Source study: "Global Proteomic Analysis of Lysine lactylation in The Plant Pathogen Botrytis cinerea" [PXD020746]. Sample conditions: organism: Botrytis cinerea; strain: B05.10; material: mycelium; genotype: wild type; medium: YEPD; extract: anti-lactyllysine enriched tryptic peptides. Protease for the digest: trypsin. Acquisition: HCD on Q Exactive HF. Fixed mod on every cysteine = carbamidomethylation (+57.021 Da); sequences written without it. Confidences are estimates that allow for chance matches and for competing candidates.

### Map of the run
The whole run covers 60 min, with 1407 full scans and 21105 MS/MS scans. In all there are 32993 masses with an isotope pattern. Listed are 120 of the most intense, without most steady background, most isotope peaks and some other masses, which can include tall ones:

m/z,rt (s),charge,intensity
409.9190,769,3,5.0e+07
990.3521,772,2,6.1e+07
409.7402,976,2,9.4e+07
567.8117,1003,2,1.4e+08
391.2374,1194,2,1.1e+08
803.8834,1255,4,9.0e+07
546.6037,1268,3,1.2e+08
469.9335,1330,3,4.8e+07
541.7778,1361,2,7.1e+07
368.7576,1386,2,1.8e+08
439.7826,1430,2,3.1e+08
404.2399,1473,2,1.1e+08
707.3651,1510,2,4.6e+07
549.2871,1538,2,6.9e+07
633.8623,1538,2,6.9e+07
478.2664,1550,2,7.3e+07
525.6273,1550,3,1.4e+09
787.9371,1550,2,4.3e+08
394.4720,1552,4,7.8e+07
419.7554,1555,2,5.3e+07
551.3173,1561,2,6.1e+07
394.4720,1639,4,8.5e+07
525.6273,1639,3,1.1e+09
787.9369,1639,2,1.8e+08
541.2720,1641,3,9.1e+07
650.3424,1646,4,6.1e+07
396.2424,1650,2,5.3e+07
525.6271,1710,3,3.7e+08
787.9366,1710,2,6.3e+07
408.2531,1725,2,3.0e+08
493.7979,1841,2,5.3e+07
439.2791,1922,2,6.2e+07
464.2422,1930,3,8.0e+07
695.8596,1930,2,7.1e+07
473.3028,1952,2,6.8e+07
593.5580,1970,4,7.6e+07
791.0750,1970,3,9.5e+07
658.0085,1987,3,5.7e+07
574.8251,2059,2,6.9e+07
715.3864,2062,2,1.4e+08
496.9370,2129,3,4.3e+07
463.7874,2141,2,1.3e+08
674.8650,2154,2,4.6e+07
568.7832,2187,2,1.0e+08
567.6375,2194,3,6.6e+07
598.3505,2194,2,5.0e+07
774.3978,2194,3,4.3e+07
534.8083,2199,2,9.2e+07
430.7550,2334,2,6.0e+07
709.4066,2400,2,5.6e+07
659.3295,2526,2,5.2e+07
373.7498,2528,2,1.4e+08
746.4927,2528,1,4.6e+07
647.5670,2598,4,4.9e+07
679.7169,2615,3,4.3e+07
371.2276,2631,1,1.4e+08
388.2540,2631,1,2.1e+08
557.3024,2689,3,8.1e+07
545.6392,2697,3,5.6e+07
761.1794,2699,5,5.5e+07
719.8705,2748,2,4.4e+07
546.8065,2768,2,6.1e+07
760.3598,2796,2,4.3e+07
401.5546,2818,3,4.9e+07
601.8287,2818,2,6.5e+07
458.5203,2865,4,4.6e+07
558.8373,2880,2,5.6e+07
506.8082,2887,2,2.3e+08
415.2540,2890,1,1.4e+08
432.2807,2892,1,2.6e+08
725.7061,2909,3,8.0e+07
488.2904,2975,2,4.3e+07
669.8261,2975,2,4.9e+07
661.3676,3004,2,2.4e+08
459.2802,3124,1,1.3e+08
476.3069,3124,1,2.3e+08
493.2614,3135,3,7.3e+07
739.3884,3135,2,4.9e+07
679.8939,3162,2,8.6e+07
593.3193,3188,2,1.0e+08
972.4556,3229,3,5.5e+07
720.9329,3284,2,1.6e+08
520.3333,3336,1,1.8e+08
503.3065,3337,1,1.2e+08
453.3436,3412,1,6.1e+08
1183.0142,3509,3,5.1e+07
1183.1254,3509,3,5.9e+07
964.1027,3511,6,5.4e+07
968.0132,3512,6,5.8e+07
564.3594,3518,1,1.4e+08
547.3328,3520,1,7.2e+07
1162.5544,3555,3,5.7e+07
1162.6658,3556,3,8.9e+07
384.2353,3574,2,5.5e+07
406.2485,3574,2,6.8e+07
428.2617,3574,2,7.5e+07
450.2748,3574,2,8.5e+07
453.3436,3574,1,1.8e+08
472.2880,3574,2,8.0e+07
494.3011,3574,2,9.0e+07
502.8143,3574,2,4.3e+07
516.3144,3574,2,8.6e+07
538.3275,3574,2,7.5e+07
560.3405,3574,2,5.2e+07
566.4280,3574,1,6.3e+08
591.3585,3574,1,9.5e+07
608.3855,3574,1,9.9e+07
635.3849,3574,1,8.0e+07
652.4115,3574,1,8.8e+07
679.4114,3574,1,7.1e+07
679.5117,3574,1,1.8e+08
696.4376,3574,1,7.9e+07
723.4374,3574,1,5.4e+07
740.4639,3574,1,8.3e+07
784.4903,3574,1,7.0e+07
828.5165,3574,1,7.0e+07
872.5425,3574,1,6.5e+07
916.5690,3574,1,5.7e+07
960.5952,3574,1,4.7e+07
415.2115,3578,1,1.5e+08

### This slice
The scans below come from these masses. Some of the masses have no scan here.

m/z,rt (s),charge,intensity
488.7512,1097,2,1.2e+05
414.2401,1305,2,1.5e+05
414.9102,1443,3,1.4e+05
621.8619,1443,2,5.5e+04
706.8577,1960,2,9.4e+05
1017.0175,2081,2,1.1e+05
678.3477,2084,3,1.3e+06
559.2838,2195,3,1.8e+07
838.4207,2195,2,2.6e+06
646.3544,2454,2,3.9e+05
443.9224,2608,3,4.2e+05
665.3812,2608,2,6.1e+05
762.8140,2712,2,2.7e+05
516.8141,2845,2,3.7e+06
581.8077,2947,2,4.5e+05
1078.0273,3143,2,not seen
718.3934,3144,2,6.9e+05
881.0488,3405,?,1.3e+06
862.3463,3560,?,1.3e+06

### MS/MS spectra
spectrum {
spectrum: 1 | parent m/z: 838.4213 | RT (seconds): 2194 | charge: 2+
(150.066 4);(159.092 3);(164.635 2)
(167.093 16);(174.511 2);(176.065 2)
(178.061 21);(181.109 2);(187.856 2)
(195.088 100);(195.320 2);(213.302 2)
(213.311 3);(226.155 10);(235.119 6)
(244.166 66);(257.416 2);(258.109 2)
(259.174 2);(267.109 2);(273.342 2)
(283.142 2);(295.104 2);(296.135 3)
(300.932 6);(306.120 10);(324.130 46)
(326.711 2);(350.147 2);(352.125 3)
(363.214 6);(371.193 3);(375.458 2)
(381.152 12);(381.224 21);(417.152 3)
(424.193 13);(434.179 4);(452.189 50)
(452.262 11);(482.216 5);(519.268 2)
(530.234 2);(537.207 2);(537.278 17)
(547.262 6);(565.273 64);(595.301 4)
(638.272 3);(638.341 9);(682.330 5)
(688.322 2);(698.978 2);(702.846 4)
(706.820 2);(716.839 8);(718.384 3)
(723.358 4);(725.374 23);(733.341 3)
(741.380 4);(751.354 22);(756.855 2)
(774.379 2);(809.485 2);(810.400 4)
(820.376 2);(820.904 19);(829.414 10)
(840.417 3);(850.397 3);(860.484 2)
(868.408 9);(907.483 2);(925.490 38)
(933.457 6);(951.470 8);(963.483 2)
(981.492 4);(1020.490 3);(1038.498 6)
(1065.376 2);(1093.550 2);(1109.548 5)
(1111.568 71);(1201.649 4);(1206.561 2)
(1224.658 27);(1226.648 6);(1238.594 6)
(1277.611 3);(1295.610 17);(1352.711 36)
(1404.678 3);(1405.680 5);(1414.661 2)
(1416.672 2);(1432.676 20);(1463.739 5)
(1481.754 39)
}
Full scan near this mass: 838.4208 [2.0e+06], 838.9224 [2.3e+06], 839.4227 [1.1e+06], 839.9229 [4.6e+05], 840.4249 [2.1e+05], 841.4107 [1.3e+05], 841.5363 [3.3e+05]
Putative IDs:
* GHEGAIWSISWAHPK (near certain)
Assignments: Imm-W = 159.092 | a2 = 167.093 | b2 = 195.088 | y2-18 = 226.155 | int HP = 235.119 | y2 = 244.166 | int EGA = 258.109 | int HE = 267.109 | a3 = 296.135 | b3-18 = 306.120 | b3 = 324.130 | y3-18 = 363.214 | int EGAI = 371.193 | b4 = 381.152 | y3 = 381.224 | a5 = 424.193 | b5-18 = 434.179 | b5 = 452.189 | y4 = 452.262 | int SWAH = 482.216 | a6 = 537.278 | b6-18 = 547.262 | b6 = 565.273 | y5 = 638.341 | b13(2+) = 716.839 | a7 = 723.358 | y6 = 725.374 | b7-18 = 733.341 | y13(2+) = 741.380 | b7 = 751.354 | b8-18 = 820.376 | precursor-18(2+) = 829.414 | y8-18 = 907.483 | y8 = 925.490 | b9-18 = 933.457 | b9 = 951.470 | b10-18 = 1020.490 | b10 = 1038.498 | y9-18 = 1093.550 | y9 = 1111.568 | b11-18 = 1206.561 | y10 = 1224.658 | b12-18 = 1277.611 | b12 = 1295.610 | y12 = 1352.711 | a13 = 1404.678 | a13 isotope = 1405.680 | b13-18 = 1414.661 | b13 = 1432.676 | y13-18 = 1463.739 | y13 = 1481.754

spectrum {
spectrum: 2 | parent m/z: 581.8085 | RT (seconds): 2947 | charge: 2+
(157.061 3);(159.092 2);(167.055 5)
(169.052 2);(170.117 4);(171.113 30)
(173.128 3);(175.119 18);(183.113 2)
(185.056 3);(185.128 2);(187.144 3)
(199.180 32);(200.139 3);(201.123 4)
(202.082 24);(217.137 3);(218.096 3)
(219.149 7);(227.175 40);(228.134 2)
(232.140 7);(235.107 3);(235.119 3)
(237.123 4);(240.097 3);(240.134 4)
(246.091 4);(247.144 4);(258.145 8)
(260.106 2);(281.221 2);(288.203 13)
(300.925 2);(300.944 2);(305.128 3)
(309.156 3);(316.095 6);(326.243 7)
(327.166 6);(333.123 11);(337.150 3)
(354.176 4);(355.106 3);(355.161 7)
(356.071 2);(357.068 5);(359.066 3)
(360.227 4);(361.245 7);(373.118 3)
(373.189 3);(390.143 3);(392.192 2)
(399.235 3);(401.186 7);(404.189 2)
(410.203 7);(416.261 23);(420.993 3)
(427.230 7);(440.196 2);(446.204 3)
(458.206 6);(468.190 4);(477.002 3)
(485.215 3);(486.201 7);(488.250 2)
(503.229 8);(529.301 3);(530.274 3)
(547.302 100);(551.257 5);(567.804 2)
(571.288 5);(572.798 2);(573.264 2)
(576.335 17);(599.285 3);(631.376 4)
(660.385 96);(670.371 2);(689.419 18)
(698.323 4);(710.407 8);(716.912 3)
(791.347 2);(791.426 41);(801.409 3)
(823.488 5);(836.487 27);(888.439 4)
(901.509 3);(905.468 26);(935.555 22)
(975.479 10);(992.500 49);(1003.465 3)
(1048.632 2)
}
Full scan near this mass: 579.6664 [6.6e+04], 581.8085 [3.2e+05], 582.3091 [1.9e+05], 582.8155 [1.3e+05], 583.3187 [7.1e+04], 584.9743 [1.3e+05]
Putative IDs:
* GLSNMIMQLR (near certain)
Assignments: b2 = 171.113 | int LS-28 = 173.128 | y1 = 175.119 | int LS-18 = 183.113 | int LS = 201.123 | int SN = 202.082 | int NM-28 = 218.096 | b3-18 = 240.134 | int NM = 246.091 | b3 = 258.145 | int MQ = 260.106 | y2 = 288.203 | int SNM = 333.123 | b4-18 = 354.176 | b4-17 = 355.161 | int IMQ = 373.189 | y3-17 = 399.235 | y3 = 416.261 | int LSNM = 446.204 | b5-18 = 485.215 | b5-17 = 486.201 | b5 = 503.229 | y4-17 = 530.274 | y4 = 547.302 | precursor-18(2+) = 572.798 | b6-17 = 599.285 | y5 = 660.385 | y6 = 791.426 | y7-17 = 888.439 | y7 = 905.468 | y8-17 = 975.479 | y8 = 992.500

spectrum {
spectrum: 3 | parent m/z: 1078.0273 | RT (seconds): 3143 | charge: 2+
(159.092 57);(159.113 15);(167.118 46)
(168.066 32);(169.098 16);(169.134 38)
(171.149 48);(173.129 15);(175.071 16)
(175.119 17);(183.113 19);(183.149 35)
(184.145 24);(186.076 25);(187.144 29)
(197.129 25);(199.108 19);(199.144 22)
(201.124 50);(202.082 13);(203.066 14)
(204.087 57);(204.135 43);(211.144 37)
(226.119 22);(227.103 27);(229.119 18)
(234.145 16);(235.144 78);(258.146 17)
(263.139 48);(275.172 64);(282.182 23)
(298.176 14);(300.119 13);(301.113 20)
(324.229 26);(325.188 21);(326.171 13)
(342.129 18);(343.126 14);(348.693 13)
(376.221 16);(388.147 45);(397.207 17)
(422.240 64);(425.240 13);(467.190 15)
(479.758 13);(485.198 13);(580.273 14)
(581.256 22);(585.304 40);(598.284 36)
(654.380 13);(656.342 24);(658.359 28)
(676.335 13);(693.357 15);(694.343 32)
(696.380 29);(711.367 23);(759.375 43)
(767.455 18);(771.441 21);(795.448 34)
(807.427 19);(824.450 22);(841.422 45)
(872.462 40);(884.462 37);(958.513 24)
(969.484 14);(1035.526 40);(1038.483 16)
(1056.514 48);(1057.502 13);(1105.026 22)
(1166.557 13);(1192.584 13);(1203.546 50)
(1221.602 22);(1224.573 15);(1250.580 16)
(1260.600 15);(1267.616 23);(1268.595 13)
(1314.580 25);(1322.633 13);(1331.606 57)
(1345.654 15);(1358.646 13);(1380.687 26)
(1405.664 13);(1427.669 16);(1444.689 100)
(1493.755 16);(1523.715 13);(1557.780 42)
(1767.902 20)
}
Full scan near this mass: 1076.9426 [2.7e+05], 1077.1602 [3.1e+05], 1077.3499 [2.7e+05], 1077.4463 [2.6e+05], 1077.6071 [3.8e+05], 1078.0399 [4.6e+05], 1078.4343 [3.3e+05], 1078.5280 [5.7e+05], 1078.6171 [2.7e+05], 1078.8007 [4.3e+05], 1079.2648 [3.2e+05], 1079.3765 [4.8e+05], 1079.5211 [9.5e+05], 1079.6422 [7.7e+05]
Putative IDs:
* DANSPIILQM[+15.9949]SQGGAAYFAGK (near certain)
Assignments: y2 = 204.135 | y3-17 = 258.146 | y3 = 275.172 | int SPI = 298.176 | b3 = 301.113 | int PII = 324.229 | b4 = 388.147 | y4 = 422.240 | b5-18 = 467.190 | b5 = 485.198 | b6-18 = 580.273 | b6-17 = 581.256 | y5 = 585.304 | b6 = 598.284 | y6 = 656.342 | b7-18 = 693.357 | b7-17 = 694.343 | b7 = 711.367 | b8-17 = 807.427 | b8 = 824.450 | y9 = 841.422 | y17(2+) = 884.462 | y10 = 969.484 | y11 = 1056.514 | y12 = 1203.546 | y13-64 = 1267.616 | y13-17 = 1314.580 | y13 = 1331.606 | y14-64 = 1380.687 | y14-17 = 1427.669 | y14 = 1444.689 | y15 = 1557.780 | y17 = 1767.902

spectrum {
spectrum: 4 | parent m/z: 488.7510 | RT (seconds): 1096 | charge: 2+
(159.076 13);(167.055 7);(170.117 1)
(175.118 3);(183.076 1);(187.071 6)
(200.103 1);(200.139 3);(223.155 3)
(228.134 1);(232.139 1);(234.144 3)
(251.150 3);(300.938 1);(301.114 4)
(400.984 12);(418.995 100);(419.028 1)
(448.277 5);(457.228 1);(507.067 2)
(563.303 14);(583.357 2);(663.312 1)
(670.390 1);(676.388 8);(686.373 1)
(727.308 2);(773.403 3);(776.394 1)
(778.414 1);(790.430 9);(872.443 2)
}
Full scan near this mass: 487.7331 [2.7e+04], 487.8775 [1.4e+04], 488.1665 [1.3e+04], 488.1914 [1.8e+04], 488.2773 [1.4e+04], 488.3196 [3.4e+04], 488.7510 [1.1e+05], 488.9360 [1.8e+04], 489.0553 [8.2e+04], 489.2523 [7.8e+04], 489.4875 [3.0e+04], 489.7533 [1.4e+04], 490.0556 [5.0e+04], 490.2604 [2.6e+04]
Putative IDs:
* DANIDK[+86.0368]SK (very likely)
Assignments: a2 = 159.076 | b2 = 187.071 | y2 = 234.144 | b3 = 301.114 | y3 = 448.277 | y4 = 563.303 | y5 = 676.388 | y6-17 = 773.403 | y6 = 790.430

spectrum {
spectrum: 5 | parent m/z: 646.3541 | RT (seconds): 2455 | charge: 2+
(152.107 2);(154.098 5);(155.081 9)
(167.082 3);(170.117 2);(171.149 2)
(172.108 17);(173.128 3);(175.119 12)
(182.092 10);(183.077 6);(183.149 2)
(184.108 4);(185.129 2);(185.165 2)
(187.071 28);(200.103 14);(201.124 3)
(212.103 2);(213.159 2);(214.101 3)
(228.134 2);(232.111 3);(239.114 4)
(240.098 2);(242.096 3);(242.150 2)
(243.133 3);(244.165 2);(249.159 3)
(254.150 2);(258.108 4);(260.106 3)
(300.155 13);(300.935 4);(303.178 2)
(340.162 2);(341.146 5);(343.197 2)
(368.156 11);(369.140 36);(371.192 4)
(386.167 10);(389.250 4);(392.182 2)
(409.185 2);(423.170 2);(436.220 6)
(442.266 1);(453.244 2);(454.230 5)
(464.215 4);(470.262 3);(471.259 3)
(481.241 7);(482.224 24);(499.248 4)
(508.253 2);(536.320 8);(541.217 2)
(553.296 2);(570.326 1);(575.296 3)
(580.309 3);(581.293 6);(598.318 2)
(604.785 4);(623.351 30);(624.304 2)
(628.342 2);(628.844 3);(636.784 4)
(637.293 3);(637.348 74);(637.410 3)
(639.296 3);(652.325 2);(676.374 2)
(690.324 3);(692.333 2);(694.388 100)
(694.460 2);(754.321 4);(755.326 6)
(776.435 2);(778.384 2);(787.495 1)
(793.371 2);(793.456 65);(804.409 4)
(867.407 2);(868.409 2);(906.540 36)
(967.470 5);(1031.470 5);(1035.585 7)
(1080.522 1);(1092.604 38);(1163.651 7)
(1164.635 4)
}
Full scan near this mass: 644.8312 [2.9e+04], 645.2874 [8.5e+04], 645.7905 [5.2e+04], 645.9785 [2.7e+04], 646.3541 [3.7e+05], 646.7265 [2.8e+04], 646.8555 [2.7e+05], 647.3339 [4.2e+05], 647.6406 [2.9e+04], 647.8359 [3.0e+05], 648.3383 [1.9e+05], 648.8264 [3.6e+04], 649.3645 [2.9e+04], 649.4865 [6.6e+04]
Putative IDs:
* QAGELVASFK[+86.0368]R (very likely)
Assignments: a2 = 172.108 | y1 = 175.119 | b2-18 = 182.092 | b2-17 = 183.077 | int LV-28 = 185.165 | int GE = 187.071 | b2 = 200.103 | int LV = 213.159 | b3-18 = 239.114 | b3-17 = 240.098 | int EL = 243.133 | int AGE = 258.108 | int GEL = 300.155 | b4-18 = 368.156 | b4-17 = 369.140 | int AGEL = 371.192 | b4 = 386.167 | y2 = 389.250 | a5 = 471.259 | b5-18 = 481.241 | b5-17 = 482.224 | b5 = 499.248 | y3 = 536.320 | a6 = 570.326 | b6-18 = 580.309 | b6-17 = 581.293 | b6 = 598.318 | y4 = 623.351 | precursor-18(2+) = 637.348 | b7-17 = 652.325 | y5-18 = 676.374 | y5 = 694.388 | y6-17 = 776.435 | y6 = 793.456 | y7 = 906.540 | y8 = 1035.585 | y9 = 1092.604 | y10 = 1163.651

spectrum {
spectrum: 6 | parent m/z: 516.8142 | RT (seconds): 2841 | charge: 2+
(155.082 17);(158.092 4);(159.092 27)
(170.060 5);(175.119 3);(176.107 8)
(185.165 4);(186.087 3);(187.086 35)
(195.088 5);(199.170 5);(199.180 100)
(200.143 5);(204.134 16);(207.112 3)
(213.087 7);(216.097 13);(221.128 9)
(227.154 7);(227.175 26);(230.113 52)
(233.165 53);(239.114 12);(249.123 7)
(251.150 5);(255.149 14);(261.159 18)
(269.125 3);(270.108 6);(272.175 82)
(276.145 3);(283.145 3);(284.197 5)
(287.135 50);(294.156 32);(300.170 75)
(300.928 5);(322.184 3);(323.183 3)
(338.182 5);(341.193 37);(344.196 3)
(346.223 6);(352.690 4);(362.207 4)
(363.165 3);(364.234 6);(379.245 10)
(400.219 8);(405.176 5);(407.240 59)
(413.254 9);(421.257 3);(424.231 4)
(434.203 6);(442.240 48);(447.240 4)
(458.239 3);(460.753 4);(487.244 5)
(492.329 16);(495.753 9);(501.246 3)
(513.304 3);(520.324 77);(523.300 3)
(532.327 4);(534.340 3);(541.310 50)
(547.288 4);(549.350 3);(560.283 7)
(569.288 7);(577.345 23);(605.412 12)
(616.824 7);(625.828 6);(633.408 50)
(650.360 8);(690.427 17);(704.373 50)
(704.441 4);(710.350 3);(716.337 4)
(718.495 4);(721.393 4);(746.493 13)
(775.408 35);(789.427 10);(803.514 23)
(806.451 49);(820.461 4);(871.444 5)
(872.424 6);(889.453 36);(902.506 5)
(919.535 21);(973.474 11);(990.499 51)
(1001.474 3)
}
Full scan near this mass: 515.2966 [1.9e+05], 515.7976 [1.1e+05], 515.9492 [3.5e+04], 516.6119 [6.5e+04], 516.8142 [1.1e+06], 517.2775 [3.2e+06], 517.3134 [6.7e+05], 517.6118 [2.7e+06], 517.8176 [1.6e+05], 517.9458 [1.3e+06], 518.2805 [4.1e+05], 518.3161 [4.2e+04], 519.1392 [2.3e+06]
Putative IDs:
* ILGVHIIGPN (near certain)
Assignments: a2 = 199.180 | y2-17 = 213.087 | b2 = 227.175 | y2 = 230.113 | y3-18 = 269.125 | y3-17 = 270.108 | b3 = 284.197 | y3 = 287.135 | int GVH = 294.156 | int HII = 364.234 | y4 = 400.219 | int LGVH = 407.240 | int HIIG = 421.257 | a5 = 492.329 | y5 = 513.304 | b5 = 520.324 | a6 = 605.412 | b6 = 633.408 | y6 = 650.360 | a7 = 718.495 | b7 = 746.493 | y8-17 = 789.427 | b8 = 803.514 | y8 = 806.451 | y9-17 = 902.506 | y9 = 919.535

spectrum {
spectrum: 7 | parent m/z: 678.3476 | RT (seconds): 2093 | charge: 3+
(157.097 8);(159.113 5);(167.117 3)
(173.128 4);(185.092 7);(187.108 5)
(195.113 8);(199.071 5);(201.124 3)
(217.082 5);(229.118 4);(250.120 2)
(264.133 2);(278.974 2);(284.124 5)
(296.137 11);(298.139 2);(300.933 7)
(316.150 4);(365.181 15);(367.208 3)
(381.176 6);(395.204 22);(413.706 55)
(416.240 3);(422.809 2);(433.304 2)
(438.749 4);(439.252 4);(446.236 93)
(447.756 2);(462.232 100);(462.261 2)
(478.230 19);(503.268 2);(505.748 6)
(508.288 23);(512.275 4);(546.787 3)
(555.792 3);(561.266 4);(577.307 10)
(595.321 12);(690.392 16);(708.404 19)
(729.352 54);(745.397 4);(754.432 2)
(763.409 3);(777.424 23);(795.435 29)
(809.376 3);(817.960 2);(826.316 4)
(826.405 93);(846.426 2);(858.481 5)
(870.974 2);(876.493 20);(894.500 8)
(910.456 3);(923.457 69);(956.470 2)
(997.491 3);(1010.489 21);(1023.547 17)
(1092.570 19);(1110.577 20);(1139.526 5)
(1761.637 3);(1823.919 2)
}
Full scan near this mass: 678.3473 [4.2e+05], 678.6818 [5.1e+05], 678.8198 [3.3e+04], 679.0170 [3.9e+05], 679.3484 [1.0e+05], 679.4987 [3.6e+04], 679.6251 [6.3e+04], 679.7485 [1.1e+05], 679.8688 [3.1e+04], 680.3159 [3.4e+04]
Putative IDs:
* GTHVISLSVESPPPADPSSR (near certain)
Assignments: int SP-28 = 157.097 | int SV-28 = 159.113 | int PP-28 = 167.117 | int IS-28 = 173.128 | int SP = 185.092 | int SV = 187.108 | int PP = 195.113 | int ES-18 = 199.071 | int IS = 201.124 | int ES = 217.082 | int VE = 229.118 | int PAD = 284.124 | b3 = 296.137 | int SVE-18 = 298.139 | int SVE = 316.150 | y7(2+) = 365.181 | a4 = 367.208 | int PPAD = 381.176 | b4 = 395.204 | y8(2+) = 413.706 | b9-18(2+) = 438.749 | b9-18(2+) isotope = 439.252 | y4 = 446.236 | b9(2+) = 447.756 | y9(2+) = 462.232 | int PPPAD = 478.230 | b10-18(2+) = 503.268 | y10(2+) = 505.748 | b5 = 508.288 | b10(2+) = 512.275 | b11-18(2+) = 546.787 | b11(2+) = 555.792 | y5 = 561.266 | b6-18 = 577.307 | b6 = 595.321 | b7-18 = 690.392 | b7 = 708.404 | y7 = 729.352 | b8-18 = 777.424 | b8 = 795.435 | y8-17 = 809.376 | y8 = 826.405 | b9-18 = 876.493 | b9 = 894.500 | y9 = 923.457 | y10 = 1010.489 | b10 = 1023.547 | b11-18 = 1092.570 | b11 = 1110.577 | y11 = 1139.526

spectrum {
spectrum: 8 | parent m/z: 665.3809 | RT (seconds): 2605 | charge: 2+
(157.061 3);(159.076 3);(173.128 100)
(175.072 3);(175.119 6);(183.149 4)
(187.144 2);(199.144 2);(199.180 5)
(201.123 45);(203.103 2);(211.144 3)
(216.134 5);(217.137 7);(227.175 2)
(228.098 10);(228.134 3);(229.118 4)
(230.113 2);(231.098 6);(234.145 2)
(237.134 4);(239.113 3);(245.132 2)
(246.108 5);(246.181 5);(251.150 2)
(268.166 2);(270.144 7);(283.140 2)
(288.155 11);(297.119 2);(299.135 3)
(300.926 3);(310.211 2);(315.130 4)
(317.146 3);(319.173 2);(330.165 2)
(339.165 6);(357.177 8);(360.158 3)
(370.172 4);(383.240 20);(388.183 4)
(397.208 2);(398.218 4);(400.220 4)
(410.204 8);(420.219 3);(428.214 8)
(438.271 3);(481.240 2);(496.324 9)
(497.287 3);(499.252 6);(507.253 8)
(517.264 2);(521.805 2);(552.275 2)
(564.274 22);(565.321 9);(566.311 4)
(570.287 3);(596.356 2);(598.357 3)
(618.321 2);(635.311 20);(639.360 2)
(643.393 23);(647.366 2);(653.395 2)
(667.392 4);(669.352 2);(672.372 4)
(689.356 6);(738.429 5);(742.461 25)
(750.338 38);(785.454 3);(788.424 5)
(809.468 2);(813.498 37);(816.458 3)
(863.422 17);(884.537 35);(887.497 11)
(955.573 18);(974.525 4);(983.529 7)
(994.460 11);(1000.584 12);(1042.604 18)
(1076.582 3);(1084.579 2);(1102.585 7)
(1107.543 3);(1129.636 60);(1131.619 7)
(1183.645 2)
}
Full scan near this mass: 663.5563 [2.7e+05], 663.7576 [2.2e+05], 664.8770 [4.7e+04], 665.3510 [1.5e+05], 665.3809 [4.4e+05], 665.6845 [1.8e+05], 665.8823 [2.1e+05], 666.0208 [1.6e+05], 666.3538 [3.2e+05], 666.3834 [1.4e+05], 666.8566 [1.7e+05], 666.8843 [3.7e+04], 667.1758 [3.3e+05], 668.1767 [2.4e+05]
Putative IDs:
* SISSAAAVFLHVK (near certain)
Assignments: int SS-18 = 157.061 | int SA = 159.076 | a2 = 173.128 | int SS = 175.072 | b2 = 201.123 | int SSA-18 = 228.098 | int SAA = 230.113 | int HV = 237.134 | int SSA = 246.108 | y2 = 246.181 | int LH = 251.150 | b3-18 = 270.144 | b3 = 288.155 | int SSAA = 317.146 | b4-18 = 357.177 | y3 = 383.240 | int FLH = 398.218 | b5-18 = 428.214 | y4 = 496.324 | int VFLH = 497.287 | b6-18 = 499.252 | b6 = 517.264 | y10(2+) = 521.805 | y11(2+) = 565.321 | b7-18 = 570.287 | y5 = 643.393 | b8-18 = 669.352 | y6 = 742.461 | y7 = 813.498 | y8 = 884.537 | y9 = 955.573 | y10 = 1042.604 | b11 = 1084.579 | y11 = 1129.636 | b12 = 1183.645

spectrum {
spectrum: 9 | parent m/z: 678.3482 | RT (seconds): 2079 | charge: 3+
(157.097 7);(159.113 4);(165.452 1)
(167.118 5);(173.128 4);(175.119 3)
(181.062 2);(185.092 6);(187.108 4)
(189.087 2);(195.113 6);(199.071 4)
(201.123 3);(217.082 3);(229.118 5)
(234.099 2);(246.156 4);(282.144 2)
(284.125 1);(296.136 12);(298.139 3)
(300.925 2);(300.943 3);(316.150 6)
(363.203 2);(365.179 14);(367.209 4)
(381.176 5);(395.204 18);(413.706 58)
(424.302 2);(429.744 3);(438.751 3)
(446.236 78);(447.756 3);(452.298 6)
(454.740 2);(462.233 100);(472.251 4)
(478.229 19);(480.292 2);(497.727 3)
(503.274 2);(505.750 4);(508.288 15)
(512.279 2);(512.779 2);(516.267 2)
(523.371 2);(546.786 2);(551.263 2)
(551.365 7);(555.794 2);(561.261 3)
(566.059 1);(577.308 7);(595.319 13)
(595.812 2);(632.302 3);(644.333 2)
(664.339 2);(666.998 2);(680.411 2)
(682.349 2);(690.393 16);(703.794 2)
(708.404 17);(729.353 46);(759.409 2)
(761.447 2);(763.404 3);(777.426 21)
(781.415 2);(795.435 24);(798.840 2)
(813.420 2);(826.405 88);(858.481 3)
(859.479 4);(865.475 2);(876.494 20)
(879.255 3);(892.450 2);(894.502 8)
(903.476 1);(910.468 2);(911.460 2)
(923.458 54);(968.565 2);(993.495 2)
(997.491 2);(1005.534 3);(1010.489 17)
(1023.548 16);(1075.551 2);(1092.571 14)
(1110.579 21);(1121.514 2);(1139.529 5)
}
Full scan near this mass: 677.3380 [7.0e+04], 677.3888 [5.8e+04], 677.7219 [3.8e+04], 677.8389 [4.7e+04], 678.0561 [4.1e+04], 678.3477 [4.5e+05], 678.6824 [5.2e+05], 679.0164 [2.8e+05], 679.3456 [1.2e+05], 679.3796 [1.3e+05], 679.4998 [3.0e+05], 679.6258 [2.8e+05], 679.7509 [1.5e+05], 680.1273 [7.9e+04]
The same precursor as scan 7 and at about the same time. Shared peaks include scan 7's y7(2+), y8, y8(2+), y9, y9(2+), y10, y10(2+) and y11.
Putative IDs:
* GTHVISLSVESPPPADPSSR (near certain)
Assignments: int SP-28 = 157.097 | int SV-28 = 159.113 | int PP-28 = 167.118 | int IS-28 = 173.128 | y1 = 175.119 | int SP = 185.092 | int SV = 187.108 | int ES-28 = 189.087 | int PP = 195.113 | int ES-18 = 199.071 | int IS = 201.123 | int ES = 217.082 | int VE = 229.118 | int SPP = 282.144 | int PAD = 284.125 | b3 = 296.136 | int SVE-18 = 298.139 | int SVE = 316.150 | int PPPA = 363.203 | y7(2+) = 365.179 | a4 = 367.209 | int PPAD = 381.176 | b4 = 395.204 | y8(2+) = 413.706 | b9-18(2+) = 438.751 | y4 = 446.236 | b9(2+) = 447.756 | y9(2+) = 462.233 | int PPPAD = 478.229 | a5 = 480.292 | b10-18(2+) = 503.274 | y10(2+) = 505.750 | b5 = 508.288 | b10(2+) = 512.279 | b10(2+) isotope = 512.779 | b11-18(2+) = 546.786 | b11(2+) = 555.794 | y5 = 561.261 | b6-18 = 577.308 | b6 = 595.319 | y6 = 632.302 | a7 = 680.411 | b7-18 = 690.393 | b7 = 708.404 | y7 = 729.353 | b8-18 = 777.426 | b8 = 795.435 | y8 = 826.405 | b9-18 = 876.494 | b9 = 894.502 | y9 = 923.458 | b10-18 = 1005.534 | y10 = 1010.489 | b10 = 1023.548 | b11-18 = 1092.571 | b11 = 1110.579 | y11-18 = 1121.514 | y11 = 1139.529

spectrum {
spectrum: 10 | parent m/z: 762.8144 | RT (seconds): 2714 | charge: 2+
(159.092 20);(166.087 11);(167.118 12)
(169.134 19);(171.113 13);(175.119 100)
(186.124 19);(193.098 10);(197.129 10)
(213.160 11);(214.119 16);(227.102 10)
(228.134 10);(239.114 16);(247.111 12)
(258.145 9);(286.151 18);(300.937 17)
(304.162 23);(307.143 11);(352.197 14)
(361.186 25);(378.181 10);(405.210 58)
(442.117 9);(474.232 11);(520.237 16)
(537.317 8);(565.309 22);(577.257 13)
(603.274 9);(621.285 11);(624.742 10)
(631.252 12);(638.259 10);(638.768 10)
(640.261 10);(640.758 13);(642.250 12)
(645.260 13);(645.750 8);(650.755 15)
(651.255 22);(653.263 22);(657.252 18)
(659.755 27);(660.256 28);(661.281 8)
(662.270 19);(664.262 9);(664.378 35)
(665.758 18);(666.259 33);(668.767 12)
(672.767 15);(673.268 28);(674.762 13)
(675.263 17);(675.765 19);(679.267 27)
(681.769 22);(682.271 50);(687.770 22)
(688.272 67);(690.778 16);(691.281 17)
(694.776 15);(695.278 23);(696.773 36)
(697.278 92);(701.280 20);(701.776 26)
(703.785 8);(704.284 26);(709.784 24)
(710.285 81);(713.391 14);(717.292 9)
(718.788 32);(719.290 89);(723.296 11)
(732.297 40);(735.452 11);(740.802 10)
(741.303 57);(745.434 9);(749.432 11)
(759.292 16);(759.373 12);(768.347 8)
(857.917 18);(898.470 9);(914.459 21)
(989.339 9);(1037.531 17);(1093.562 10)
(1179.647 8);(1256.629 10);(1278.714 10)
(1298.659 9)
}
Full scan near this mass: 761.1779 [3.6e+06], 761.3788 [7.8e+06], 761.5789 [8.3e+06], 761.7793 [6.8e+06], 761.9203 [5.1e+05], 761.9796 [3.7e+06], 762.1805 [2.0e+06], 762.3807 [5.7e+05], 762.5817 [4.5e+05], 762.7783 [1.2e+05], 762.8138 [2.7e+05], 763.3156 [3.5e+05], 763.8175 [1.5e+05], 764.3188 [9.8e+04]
Putative IDs: unidentified

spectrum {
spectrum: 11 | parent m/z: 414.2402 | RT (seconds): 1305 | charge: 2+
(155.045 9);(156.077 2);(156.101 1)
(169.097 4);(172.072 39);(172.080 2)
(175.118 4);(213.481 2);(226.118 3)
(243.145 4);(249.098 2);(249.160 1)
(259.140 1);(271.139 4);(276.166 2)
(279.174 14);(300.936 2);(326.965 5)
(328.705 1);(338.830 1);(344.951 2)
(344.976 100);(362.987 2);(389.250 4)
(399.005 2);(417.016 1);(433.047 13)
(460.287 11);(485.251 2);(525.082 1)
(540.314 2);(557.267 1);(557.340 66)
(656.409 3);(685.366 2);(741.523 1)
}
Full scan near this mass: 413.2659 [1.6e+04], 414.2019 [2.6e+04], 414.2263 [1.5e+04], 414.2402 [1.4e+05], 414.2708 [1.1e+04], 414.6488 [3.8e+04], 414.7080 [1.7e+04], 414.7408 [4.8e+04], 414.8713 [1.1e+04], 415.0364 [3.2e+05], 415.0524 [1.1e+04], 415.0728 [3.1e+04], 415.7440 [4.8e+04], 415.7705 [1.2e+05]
Putative IDs:
* GNVPALTR (near certain)
Assignments: b2-17 = 155.045 | int PA = 169.097 | b2 = 172.072 | y1 = 175.118 | a3 = 243.145 | y2-17 = 259.140 | b3 = 271.139 | y2 = 276.166 | y5(2+) = 279.174 | y6(2+) = 328.705 | y3 = 389.250 | y4 = 460.287 | y5-17 = 540.314 | y5 = 557.340 | y6 = 656.409

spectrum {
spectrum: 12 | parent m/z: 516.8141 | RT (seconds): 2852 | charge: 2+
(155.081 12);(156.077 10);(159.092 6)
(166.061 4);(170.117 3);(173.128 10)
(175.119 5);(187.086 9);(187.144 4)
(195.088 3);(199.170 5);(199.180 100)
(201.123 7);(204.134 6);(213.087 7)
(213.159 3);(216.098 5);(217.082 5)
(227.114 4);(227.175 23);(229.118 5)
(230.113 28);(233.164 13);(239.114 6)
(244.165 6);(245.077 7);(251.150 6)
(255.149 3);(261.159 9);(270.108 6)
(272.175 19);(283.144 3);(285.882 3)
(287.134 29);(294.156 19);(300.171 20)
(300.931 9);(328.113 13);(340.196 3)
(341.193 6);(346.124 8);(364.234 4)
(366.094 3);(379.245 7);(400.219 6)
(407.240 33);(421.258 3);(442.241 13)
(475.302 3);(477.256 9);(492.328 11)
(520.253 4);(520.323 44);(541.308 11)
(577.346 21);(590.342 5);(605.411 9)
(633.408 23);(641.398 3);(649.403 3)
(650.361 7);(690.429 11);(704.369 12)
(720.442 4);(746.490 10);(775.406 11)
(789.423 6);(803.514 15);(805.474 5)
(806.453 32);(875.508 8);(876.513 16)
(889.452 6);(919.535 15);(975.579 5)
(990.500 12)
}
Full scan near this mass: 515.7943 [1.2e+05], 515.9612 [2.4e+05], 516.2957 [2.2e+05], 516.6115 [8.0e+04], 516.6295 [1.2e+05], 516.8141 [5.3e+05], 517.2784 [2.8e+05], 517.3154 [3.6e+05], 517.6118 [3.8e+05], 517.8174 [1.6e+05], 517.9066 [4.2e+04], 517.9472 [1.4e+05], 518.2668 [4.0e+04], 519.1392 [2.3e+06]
The same precursor as scan 6 and at about the same time. Recurring here: that scan's b7, b8, y2, y3, y4, y6, y8 and y9.
Putative IDs:
* ILGVHIIGPN (near certain)
Assignments: int GP = 155.081 | a2 = 199.180 | y2-17 = 213.087 | b2 = 227.175 | y2 = 230.113 | int HI = 251.150 | y3-17 = 270.108 | y3 = 287.134 | int GVH = 294.156 | int HII = 364.234 | y4 = 400.219 | int LGVH = 407.240 | int HIIG = 421.258 | a5 = 492.328 | b5 = 520.323 | a6 = 605.411 | b6 = 633.408 | y6 = 650.361 | b7 = 746.490 | y8-17 = 789.423 | b8 = 803.514 | y8 = 806.453 | y9 = 919.535

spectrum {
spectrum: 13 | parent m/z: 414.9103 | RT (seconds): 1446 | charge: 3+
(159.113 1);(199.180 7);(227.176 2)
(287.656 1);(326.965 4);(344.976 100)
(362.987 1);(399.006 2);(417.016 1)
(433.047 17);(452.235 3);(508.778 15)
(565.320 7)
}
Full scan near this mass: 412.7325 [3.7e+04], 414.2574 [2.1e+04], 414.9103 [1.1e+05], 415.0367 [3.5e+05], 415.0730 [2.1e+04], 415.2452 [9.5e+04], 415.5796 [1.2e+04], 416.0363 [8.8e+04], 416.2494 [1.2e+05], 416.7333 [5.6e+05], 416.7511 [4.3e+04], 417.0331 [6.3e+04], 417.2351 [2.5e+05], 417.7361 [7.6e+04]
Putative IDs:
* LLIK[+86.0368]DENRR (very likely)
Assignments: a2 = 199.180 | b2 = 227.176 | y4(2+) = 287.656 | y6(2+) = 452.235 | y7(2+) = 508.778 | y8(2+) = 565.320

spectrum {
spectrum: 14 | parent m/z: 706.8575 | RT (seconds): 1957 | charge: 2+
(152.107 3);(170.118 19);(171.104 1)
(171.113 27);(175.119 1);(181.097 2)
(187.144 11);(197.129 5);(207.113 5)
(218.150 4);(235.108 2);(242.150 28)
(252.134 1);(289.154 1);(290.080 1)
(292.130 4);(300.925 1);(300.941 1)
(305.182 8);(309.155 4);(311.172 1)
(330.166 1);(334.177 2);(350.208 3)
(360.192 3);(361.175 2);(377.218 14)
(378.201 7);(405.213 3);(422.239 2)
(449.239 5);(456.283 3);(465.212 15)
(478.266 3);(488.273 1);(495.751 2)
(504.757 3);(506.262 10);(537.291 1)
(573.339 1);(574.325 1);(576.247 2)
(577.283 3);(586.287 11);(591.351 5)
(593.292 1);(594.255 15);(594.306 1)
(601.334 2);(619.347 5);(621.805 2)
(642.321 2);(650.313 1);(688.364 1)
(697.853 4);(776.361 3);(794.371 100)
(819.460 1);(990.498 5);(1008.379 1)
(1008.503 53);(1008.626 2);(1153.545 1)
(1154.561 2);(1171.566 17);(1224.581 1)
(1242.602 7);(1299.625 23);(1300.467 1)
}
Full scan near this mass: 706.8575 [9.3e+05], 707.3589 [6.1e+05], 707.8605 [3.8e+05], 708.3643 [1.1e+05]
Putative IDs:
* IGAYK[+86.0368]SLECSAK (very likely)
Assignments: b2 = 171.113 | int AY-28 = 207.113 | y2 = 218.150 | int AY = 235.108 | b3 = 242.150 | int EC = 290.080 | int GAY = 292.130 | y3 = 305.182 | int SLE = 330.166 | int YK[+86.0368]-28 = 350.208 | a4 = 377.218 | int YK[+86.0368] = 378.201 | b4 = 405.213 | int AYK[+86.0368] = 449.239 | y4 = 465.212 | y8-18(2+) = 495.751 | y8(2+) = 504.757 | int GAYK[+86.0368] = 506.262 | y5-18 = 576.247 | y9-18(2+) = 577.283 | y9(2+) = 586.287 | a5 = 591.351 | y5 = 594.255 | b5-18 = 601.334 | b5 = 619.347 | y10(2+) = 621.805 | y11(2+) = 650.313 | b6-18 = 688.364 | precursor-18(2+) = 697.853 | y7-18 = 776.361 | y7 = 794.371 | b7 = 819.460 | y8-18 = 990.498 | y8 = 1008.503 | y9-18 = 1153.545 | y9 = 1171.566 | y10 = 1242.602 | y11 = 1299.625

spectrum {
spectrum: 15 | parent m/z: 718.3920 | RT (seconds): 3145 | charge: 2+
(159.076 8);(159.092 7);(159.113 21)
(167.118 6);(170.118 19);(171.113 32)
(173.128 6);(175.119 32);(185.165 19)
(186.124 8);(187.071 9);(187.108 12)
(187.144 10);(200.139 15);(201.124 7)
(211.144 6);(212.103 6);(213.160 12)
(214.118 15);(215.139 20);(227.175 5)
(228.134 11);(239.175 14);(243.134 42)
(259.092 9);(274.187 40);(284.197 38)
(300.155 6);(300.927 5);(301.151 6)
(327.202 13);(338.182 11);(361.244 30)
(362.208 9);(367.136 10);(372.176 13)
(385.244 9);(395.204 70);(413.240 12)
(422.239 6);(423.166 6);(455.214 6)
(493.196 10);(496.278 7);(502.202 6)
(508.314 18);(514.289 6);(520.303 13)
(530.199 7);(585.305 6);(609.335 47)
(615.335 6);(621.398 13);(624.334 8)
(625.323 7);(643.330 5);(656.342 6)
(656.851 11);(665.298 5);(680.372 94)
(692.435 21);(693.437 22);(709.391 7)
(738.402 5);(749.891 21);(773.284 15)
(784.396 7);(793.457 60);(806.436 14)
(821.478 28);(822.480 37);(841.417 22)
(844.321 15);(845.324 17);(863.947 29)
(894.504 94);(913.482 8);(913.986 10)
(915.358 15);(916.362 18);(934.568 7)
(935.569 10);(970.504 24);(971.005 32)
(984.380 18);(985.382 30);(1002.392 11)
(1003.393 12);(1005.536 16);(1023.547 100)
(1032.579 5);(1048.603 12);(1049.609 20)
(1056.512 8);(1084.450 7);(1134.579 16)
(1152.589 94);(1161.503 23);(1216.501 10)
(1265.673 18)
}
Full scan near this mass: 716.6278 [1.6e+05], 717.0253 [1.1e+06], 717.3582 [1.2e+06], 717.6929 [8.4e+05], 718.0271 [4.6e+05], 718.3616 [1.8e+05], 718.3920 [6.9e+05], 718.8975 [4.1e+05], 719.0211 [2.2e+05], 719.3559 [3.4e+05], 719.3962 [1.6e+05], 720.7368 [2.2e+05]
Putative IDs:
* GLLEETLAK[+86.0368]GYR (very likely)
Assignments: b2 = 171.113 | y1 = 175.119 | int TL-28 = 187.144 | int TL = 215.139 | int LL = 227.175 | int LE = 243.134 | int EE = 259.092 | b3 = 284.197 | y2 = 338.182 | int LEE = 372.176 | a4 = 385.244 | y3 = 395.204 | b4 = 413.240 | y4 = 609.335 | a6 = 615.335 | y10-18(2+) = 624.334 | b6-18 = 625.323 | b6 = 643.330 | y5 = 680.372 | precursor-18(2+) = 709.391 | b7-18 = 738.402 | y6 = 793.457 | y7 = 894.504 | y8-18 = 1005.536 | y8 = 1023.547 | y9-18 = 1134.579 | y9 = 1152.589 | y10 = 1265.673

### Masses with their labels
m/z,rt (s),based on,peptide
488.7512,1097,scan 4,DANIDK[+86.0368]SK
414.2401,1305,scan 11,GNVPALTR
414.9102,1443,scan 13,LLIK[+86.0368]DENRR
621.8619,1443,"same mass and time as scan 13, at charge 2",LLIK[+86.0368]DENRR
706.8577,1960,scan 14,IGAYK[+86.0368]SLECSAK
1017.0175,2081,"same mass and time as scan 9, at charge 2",GTHVISLSVESPPPADPSSR
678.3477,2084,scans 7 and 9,GTHVISLSVESPPPADPSSR
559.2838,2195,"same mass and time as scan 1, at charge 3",GHEGAIWSISWAHPK
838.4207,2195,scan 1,GHEGAIWSISWAHPK
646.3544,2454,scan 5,QAGELVASFK[+86.0368]R
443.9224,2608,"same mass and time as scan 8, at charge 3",SISSAAAVFLHVK
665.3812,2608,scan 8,SISSAAAVFLHVK
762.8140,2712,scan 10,unknown
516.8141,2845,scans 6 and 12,ILGVHIIGPN
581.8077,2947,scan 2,GLSNMIMQLR
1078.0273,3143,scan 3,DANSPIILQM[+15.9949]SQGGAAYFAGK
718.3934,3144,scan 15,GLLEETLAK[+86.0368]GYR
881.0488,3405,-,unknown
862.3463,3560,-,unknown